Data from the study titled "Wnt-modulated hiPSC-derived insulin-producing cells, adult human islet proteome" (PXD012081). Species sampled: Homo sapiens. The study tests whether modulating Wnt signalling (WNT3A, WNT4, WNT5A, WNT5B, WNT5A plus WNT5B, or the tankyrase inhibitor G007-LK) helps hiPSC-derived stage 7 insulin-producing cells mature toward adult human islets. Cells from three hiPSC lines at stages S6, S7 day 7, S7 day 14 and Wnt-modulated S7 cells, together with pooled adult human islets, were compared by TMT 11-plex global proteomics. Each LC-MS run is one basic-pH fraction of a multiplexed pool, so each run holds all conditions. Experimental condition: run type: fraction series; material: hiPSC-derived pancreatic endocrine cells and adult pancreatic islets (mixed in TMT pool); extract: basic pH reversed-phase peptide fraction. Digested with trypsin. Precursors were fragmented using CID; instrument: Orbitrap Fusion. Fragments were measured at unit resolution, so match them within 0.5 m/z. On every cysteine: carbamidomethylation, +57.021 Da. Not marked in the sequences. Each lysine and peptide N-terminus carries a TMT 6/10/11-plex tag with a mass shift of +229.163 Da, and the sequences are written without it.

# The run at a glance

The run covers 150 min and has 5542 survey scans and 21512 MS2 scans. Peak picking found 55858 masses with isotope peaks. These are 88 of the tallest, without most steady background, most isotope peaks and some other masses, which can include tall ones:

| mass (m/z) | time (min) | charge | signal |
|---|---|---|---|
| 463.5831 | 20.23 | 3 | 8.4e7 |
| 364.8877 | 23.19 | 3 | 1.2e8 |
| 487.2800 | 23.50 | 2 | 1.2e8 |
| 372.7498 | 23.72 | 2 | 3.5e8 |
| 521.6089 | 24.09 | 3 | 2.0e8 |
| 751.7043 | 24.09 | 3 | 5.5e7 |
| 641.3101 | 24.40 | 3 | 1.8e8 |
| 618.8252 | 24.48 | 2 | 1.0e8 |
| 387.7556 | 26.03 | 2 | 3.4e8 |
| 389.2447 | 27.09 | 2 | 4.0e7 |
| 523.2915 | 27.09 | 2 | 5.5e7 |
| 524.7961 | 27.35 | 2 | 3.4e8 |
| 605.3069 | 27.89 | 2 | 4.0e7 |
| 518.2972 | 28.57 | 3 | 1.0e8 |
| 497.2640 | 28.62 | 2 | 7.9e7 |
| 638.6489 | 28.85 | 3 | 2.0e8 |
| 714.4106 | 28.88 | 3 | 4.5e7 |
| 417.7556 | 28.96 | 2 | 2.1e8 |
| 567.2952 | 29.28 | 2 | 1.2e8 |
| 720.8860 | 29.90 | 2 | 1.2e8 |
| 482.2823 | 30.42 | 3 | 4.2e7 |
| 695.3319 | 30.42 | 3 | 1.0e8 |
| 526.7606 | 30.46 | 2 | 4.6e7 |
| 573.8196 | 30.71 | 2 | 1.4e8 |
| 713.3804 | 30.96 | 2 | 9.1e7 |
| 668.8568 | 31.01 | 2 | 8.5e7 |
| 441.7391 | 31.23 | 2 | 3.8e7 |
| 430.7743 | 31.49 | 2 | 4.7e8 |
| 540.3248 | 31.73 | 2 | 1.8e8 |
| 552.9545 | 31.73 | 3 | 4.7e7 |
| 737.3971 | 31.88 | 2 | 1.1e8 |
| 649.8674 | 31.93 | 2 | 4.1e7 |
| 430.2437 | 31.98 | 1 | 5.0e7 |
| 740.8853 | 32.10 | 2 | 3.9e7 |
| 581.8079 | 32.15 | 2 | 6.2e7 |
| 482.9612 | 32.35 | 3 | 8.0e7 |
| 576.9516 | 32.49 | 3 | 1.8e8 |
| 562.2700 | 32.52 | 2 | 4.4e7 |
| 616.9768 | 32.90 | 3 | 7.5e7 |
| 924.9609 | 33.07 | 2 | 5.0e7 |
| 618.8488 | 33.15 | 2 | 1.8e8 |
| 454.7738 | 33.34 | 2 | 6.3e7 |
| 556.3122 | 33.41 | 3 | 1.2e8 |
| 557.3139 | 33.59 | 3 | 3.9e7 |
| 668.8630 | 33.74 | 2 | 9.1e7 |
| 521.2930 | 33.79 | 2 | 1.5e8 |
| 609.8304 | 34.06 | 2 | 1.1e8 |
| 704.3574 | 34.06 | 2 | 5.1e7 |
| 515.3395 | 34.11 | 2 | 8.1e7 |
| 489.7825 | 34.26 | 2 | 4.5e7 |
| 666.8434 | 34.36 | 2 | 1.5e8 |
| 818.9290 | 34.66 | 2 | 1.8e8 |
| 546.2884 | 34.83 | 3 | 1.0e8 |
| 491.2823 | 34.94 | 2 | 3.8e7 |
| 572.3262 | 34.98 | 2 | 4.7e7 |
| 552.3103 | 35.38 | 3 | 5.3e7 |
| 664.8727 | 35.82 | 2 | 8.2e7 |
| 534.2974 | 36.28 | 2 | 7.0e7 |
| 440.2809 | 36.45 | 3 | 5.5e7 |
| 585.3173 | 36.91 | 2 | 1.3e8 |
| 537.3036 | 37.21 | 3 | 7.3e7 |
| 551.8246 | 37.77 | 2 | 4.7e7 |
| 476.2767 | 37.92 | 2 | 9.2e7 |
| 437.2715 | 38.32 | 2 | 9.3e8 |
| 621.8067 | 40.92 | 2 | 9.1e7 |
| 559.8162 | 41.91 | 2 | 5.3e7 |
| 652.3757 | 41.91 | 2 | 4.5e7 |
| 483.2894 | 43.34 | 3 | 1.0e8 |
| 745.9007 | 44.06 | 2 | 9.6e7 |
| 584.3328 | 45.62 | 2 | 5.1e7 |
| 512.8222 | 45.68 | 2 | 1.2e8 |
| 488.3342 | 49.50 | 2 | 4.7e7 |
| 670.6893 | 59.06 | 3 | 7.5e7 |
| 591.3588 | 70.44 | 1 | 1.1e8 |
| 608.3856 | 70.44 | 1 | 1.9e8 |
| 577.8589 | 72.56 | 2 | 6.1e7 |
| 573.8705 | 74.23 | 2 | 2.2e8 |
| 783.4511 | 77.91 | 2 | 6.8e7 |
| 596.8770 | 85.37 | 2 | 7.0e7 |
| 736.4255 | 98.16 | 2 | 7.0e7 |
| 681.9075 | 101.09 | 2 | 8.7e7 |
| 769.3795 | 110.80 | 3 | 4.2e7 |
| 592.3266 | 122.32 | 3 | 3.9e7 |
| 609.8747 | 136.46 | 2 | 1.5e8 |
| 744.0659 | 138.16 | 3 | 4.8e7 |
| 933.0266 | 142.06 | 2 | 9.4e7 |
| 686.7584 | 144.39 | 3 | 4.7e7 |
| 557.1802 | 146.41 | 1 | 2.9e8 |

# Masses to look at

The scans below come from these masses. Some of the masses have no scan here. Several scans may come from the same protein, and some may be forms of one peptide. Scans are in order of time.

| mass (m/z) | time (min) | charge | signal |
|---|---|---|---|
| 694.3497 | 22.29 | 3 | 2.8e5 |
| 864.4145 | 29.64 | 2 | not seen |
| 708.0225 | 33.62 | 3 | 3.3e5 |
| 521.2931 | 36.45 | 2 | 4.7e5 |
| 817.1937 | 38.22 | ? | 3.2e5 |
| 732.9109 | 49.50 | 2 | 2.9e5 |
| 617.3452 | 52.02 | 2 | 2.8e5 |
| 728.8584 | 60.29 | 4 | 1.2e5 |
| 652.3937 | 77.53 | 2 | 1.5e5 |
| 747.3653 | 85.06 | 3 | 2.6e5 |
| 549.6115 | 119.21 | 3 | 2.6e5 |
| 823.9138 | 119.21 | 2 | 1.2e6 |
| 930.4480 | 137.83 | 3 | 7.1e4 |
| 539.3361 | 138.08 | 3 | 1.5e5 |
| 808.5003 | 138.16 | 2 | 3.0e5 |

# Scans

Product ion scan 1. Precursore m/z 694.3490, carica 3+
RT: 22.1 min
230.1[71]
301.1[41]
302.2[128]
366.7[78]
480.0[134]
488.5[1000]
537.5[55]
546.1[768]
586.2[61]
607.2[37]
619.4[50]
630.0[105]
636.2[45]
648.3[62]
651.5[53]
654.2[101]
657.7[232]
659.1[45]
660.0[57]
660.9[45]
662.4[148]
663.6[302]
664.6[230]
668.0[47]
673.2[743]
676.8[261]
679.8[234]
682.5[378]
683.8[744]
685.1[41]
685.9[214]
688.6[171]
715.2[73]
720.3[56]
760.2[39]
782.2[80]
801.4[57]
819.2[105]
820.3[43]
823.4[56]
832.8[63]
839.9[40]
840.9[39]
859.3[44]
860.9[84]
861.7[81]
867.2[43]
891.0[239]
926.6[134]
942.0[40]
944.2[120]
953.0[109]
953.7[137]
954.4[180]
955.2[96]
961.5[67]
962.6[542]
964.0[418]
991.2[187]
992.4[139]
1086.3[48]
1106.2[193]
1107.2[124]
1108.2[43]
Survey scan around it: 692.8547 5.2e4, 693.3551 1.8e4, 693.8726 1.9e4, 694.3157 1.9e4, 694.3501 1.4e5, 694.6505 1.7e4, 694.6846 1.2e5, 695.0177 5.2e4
Annotated peaks:
- 302.2: y3(2+) +AKR
- 366.7: y4(2+) +E
- 546.1: y7(2+) +DNE
- 891.0: y14(2+)
- 301.1: b1 +A
- 619.4: b4 +TCG
- 720.3: b5 +T
- 819.2: b6 +V
- 991.2: b8 +GD
- 954.4: b14(2+)
- 801.4: b6-18
- 488.5: y11(3+) or y6(2+)
- 688.6: precursor-18(3+)
- 820.3: b6 13C
- 992.4: b8 13C
Interpretation: ATCGTVGDDNEEAKR, 99%

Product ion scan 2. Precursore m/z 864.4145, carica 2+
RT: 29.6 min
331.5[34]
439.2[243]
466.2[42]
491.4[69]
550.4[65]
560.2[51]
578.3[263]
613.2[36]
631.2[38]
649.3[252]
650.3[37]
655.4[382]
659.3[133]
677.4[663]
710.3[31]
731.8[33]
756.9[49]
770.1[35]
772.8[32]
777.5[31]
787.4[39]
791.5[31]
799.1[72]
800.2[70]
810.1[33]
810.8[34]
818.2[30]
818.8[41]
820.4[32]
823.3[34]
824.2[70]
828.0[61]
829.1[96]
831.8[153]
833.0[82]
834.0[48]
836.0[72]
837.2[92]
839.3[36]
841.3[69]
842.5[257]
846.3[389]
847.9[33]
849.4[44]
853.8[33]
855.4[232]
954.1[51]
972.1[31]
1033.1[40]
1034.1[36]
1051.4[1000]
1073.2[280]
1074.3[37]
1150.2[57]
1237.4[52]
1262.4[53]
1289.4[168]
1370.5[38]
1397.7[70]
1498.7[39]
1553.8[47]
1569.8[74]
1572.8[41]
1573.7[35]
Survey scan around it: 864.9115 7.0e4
Annotated peaks:
- 439.2: y3 +TYR
- 655.4: y5 +TD
- 1051.4: y9
- 1397.7: y12 +CSV
- 578.3: b3 +TCS
- 677.4: b4 +V
- 1289.4: b10
- 1553.8: b12 +TY
- 839.3: y7-18
- 560.2: b3-18
- 659.3: b4-18
- 550.4: a3
- 649.3: a4
- 855.4: precursor-18(2+)
Interpretation: TCSVPPSDTDTYR, 90%

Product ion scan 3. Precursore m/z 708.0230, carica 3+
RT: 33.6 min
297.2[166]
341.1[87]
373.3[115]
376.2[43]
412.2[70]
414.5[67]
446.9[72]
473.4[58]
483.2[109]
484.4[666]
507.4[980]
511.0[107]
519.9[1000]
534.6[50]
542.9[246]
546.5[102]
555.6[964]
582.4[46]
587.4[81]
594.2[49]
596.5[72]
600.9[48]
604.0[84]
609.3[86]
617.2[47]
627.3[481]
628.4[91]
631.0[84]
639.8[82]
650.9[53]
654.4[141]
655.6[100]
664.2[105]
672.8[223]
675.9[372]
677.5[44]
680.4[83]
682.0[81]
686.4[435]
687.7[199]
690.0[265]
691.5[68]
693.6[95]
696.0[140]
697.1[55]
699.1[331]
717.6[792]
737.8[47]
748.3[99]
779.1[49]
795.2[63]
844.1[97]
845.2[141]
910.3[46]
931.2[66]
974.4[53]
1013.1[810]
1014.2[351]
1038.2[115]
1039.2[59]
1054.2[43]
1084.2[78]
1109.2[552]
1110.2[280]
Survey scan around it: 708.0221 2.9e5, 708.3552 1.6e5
Annotated peaks:
- 373.3: y3 +PTR
- 845.2: y7
- 1013.1: y9 +PA
- 507.4: y9(2+)
- 1084.2: y10 +A
- 542.9: y10(2+)
- 664.2: y13(2+) +DGA
- 748.3: y15(2+) +PA
- 627.3: b5
- 910.3: b8 +PAD
- 519.9: b10(2+) +GA
- 1109.2: b11 +A
- 555.6: b11(2+)
- 604.0: b12(2+) +P
- 974.4: b19(2+)
- 609.3: b5-18
- 628.4: b5 13C
- 1014.2: y9 13C
- 1110.2: b11 13C
Interpretation: ASPAAPADGAAPAQPSCPTR, 90%

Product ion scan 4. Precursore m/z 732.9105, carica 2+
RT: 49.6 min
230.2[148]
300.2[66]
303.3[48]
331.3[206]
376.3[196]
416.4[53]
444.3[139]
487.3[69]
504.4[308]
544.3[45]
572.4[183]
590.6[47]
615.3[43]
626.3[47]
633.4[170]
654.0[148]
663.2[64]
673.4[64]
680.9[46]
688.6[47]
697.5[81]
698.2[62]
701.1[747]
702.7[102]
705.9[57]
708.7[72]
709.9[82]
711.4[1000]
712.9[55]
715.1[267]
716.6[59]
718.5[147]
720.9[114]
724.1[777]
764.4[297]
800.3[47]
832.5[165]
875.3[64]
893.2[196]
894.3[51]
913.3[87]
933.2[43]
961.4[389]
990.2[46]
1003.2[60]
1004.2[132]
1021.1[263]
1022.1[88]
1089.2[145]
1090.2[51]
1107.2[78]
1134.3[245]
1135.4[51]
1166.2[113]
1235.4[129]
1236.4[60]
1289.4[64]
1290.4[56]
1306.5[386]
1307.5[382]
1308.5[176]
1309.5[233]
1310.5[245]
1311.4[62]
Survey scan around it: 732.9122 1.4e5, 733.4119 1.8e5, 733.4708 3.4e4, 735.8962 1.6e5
Annotated peaks:
- 376.3: y1 +K
- 504.4: y2 +Q
- 633.4: y3 +Q(deam)
- 764.4: y4 +M
- 893.2: y5 +E
- 331.3: b1 +T
- 444.3: b2 +I
- 572.4: b3 +Q
- 701.1: b4 +E
- 832.5: b5 +M
- 961.4: b6 +Q(deam)
- 487.3: y2-17
- 615.3: y3-18
- 875.3: y5-18
- 303.3: a1
- 416.4: a2
- 544.3: a3
- 673.4: a4
- 724.1: precursor-18(2+)
- 894.3: y5 13C
Interpretation: TIQEMQ(deam)QK, 99%

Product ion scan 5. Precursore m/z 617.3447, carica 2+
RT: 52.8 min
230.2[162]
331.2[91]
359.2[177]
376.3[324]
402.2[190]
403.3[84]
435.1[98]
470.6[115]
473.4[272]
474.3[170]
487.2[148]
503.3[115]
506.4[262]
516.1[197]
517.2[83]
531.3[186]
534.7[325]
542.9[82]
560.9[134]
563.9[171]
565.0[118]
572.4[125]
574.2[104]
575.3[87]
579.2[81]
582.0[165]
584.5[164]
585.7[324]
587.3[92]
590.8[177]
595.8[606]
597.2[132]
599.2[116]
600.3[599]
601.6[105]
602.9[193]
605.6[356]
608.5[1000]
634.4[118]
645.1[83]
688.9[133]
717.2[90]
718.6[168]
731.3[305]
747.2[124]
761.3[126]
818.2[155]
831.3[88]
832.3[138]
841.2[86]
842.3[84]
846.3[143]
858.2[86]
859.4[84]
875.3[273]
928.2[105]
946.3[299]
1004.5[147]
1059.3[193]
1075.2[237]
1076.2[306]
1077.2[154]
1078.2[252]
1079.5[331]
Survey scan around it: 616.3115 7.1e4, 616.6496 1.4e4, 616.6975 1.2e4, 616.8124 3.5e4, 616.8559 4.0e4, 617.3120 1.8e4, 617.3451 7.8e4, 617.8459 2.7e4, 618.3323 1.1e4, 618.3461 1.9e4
Annotated peaks:
- 503.3: y4
- 634.4: y5 +M
- 747.2: y6 +L
- 875.3: y7 +Q
- 359.2: b1 +E
- 487.2: b2 +Q
- 600.3: b3 +L
- 731.3: b4 +M
- 818.2: b5 +S
- 946.3: b6 +Q
- 1059.3: b7 +I
- 331.2: a1
- 608.5: precursor-18(2+)
Interpretation: EQLMSQIR, 99%

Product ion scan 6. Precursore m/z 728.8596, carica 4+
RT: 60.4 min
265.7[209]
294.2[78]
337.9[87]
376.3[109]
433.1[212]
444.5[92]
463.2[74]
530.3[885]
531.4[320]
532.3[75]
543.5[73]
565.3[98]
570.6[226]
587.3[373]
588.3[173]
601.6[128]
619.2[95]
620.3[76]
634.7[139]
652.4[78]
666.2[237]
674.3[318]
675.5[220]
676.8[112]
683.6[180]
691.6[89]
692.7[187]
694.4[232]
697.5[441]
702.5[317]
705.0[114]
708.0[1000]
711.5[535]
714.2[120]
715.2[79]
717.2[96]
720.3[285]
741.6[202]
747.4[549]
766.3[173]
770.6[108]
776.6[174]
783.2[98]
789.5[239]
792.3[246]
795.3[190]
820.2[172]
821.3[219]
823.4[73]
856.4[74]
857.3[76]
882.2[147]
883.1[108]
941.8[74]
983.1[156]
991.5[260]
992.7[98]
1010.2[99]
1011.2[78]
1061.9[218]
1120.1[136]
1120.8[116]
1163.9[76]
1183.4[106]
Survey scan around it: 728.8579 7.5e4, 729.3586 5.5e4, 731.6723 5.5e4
Annotated peaks:
- 376.3: y1 +K
- 433.1: y2 +G
- 530.3: y3 +P
- 265.7: y3(2+)
- 587.3: y4 +G
- 294.2: y4(2+)
- 674.3: y5 +S
- 337.9: y5(2+)
- 666.2: y12(2+)
- 766.3: y14(2+) +AE
- 823.4: y15(2+) +D
- 565.3: b3 +TYA
- 652.4: b4 +S
- 792.3: b12(2+)
- 856.4: b13(2+) +E
- 941.8: b15(2+) +NG
- 991.5: b16(2+) +V
- 1120.1: b19(2+) +TGV
- 1163.9: b20(2+) +S
- 531.4: y3 13C
- 588.3: y4 13C
Interpretation: TYASTEQEQDAEENGVTGVSGPGK, 99%

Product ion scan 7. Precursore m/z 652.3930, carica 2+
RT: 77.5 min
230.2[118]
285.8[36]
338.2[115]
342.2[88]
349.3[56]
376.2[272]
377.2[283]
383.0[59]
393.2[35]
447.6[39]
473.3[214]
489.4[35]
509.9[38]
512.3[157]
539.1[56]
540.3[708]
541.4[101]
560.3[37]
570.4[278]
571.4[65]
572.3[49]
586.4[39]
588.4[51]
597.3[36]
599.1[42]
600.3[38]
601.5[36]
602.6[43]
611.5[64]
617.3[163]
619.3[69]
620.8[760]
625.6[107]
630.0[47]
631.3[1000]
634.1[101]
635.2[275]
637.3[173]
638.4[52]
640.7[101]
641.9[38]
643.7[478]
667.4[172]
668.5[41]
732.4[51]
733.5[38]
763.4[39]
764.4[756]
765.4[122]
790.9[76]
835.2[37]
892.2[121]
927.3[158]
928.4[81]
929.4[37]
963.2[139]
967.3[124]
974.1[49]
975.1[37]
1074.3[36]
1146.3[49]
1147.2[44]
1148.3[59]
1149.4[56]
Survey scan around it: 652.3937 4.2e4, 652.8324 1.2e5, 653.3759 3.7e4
Annotated peaks:
- 376.2: y1 +K
- 473.3: y2 +P
- 570.4: y3 +P
- 667.4: y4 +P
- 764.4: y5 +P
- 377.2: b1 +F
- 540.3: b2 +Y
- 637.3: b3 +P
- 619.3: b3-18
- 349.3: a1
- 512.3: a2
- 643.7: precursor-18(2+)
- 541.4: b2 13C
- 571.4: y3 13C
- 638.4: b3 13C
- 668.5: y4 13C
- 765.4: y5 13C
Interpretation: FYPPPPK, 99%

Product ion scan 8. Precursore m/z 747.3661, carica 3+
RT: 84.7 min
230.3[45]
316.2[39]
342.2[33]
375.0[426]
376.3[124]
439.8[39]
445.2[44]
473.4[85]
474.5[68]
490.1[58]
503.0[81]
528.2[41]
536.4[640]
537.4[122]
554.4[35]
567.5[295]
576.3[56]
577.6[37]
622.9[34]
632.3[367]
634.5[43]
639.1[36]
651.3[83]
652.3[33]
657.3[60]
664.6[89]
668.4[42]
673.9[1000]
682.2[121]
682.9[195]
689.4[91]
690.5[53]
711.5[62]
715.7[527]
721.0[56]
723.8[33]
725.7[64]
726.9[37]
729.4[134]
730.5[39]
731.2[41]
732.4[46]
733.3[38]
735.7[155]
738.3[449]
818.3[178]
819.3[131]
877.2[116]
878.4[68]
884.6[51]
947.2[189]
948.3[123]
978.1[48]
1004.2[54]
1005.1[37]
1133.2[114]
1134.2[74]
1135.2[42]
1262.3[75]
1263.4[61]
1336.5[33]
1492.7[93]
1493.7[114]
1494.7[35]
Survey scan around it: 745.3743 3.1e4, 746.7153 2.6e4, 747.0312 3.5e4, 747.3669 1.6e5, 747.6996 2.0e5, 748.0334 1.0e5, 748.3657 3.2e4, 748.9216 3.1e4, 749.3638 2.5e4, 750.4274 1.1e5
Annotated peaks:
- 376.3: y1 +K
- 536.4: y2 +C
- 651.3: y3 +D
- 375.0: y4(2+) +P
- 877.2: y5 +E
- 554.4: y7(2+) +ET
- 576.3: b3 +AFQ
- 689.4: b4 +L
- 818.3: b5 +E
- 503.0: b7(2+) +EG
- 567.5: b8(2+) +E
- 632.3: b9(2+) +E
- 682.2: b10(2+) +T
- 1492.7: b11 +E
- 731.2: y4-17
- 622.9: b9-18(2+)
- 738.3: b11-18(2+)
- 537.4: y2 13C
- 652.3: y3 13C
- 690.5: b4 13C
- 878.4: y5 13C
Interpretation: AFQLEEGEETEPDCK, 99%

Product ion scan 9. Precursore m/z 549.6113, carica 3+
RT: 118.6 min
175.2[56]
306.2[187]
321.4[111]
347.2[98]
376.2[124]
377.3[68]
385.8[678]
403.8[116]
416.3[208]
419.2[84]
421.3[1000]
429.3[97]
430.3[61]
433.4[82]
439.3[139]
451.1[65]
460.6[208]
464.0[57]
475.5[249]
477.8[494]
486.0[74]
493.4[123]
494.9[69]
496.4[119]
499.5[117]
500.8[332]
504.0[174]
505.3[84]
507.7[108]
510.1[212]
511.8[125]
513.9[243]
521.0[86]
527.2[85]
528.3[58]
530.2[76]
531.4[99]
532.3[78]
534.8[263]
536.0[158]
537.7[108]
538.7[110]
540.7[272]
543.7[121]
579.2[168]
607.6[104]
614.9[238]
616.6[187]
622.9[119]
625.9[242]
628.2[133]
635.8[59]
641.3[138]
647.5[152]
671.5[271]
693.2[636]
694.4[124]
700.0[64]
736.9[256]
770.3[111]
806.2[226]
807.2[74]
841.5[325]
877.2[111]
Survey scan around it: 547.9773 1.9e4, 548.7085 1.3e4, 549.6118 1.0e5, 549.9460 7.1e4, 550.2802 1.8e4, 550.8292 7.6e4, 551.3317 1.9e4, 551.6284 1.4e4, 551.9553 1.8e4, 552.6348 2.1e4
Annotated peaks:
- 175.2: y1 +R
- 306.2: y2 +M
- 419.2: y3 +L
- 579.2: y4 +C
- 693.2: y5 +N
- 806.2: y6 +I
- 403.8: y6(2+)
- 439.3: y7(2+) +A
- 504.0: y8(2+) +E
- 616.6: y10(2+) +PQ
- 416.3: b2 +AD
- 641.3: b4 +PQ
- 770.3: b5 +E
- 385.8: b5(2+)
- 841.5: b6 +A
- 421.3: b6(2+)
- 477.8: b7(2+) +I
- 534.8: b8(2+) +N
- 614.9: b9(2+) +C
- 671.5: b10(2+) +L
- 736.9: b11(2+) +M
- 494.9: y8-18(2+)
- 543.7: precursor-18(3+)
- 694.4: y5 13C
- 807.2: y6 13C
Interpretation: ADPQEAINCLMR, 99%

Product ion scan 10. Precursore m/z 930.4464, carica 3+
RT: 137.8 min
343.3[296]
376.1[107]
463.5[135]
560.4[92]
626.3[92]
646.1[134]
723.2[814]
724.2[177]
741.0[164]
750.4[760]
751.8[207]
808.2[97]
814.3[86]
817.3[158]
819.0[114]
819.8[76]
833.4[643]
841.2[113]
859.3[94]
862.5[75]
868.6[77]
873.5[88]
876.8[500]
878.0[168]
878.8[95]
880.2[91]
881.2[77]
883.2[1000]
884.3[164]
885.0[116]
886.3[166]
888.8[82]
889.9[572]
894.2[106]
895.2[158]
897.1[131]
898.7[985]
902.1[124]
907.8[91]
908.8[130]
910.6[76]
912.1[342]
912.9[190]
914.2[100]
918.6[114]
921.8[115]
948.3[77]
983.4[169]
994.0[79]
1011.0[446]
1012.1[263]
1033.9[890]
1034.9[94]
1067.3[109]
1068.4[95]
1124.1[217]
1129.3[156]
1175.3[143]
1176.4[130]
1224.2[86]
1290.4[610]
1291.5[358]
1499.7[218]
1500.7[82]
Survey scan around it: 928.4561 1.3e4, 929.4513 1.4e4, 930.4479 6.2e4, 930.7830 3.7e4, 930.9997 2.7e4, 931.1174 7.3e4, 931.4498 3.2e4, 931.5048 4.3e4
Annotated peaks:
- 626.3: y4
- 723.2: y5 +P
- 883.2: y6 +C
- 1011.0: y7 +Q
- 1124.1: y8 +I
- 750.4: y11(2+) +PDY
- 808.2: y12(2+) +D
- 1224.2: y20(2+)
- 343.3: b1 +L
- 1290.4: b10
- 646.1: b10(2+)
- 751.8: b12(2+) +PD
- 833.4: b13(2+) +Y
- 889.9: b14(2+) +I
- 1033.9: b16(2+) +QC
- 994.0: y7-17
- 1175.3: y19(2+) or b9
- 724.2: y5 13C
- 884.3: y6 13C
- 1012.1: y7 13C
- 1291.5: b10 13C
Interpretation: LPPPPPPSYDPDYIQCPYCQR, 99%

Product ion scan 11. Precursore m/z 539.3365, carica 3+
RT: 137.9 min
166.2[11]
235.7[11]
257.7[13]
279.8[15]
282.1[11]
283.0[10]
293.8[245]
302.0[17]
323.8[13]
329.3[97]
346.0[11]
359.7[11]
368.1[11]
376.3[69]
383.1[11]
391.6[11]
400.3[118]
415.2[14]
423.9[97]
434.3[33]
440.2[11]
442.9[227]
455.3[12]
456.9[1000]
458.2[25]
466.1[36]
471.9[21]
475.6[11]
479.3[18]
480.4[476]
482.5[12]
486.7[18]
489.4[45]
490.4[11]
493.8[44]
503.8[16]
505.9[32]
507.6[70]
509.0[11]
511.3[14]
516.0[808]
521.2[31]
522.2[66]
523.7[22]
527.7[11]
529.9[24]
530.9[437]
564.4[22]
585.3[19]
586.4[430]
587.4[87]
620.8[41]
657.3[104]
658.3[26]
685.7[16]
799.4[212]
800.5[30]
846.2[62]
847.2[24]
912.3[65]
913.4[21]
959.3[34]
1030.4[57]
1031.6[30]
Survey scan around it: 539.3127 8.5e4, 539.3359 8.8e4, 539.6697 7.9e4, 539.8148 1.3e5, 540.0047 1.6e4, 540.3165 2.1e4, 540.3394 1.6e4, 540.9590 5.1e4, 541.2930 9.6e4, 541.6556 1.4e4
Annotated peaks:
- 376.3: y1 +K
- 489.4: y2 +L
- 586.4: y3 +P
- 293.8: y3(2+)
- 657.3: y4 +A
- 456.9: b2 +VQ
- 846.2: b5 +FNQ
- 423.9: b5(2+)
- 959.3: b6 +I
- 480.4: b6(2+)
- 1030.4: b7 +A
- 516.0: b7(2+)
- 564.4: b8(2+) +P
- 620.8: b9(2+) +L
- 329.3: y4(2+) or b1
- 490.4: y2 13C
- 587.4: y3 13C
- 658.3: y4 13C
- 847.2: b5 13C
Interpretation: VQFNQIAPLK, 99%

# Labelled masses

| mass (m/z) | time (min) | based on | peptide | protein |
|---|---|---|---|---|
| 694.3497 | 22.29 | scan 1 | ATCGTVGDDNEEAKR | COIL |
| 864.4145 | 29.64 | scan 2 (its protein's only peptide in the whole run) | TCSVPPSDTDTYR | ANKLE2 (rests on one peptide) |
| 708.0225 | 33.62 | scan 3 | ASPAAPADGAAPAQPSCPTR | a variant or close relative of CAMSAP3 |
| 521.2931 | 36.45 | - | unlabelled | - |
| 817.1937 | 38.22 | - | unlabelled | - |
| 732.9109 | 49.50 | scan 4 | TIQEMQ(deam)QK | ACTN4 |
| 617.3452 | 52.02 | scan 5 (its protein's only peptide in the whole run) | EQLMSQIR | TOR3A (rests on one peptide) |
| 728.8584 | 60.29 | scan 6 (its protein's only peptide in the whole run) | TYASTEQEQDAEENGVTGVSGPGK | ABCC1 (rests on one peptide) |
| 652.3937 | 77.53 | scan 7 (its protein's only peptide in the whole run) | FYPPPPK | SELENON (rests on one peptide) |
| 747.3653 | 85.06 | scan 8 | AFQLEEGEETEPDCK | COIL |
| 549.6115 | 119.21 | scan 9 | ADPQEAINCLMR | NAPA |
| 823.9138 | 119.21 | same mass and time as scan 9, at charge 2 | ADPQEAINCLMR | NAPA |
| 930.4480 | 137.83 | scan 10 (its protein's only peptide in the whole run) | LPPPPPPSYDPDYIQCPYCQR | ZC2HC1A (rests on one peptide) |
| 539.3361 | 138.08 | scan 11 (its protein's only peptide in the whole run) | VQFNQIAPLK | CNTNAP2 (rests on one peptide) |
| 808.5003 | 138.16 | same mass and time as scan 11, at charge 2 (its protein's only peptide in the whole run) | VQFNQIAPLK | CNTNAP2 (rests on one peptide) |

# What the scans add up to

- Scans 1 and 8: 2 peptides of Coilin (COIL, P38432). These scans cover residues 113-127 and 168-182 of its 576 residues.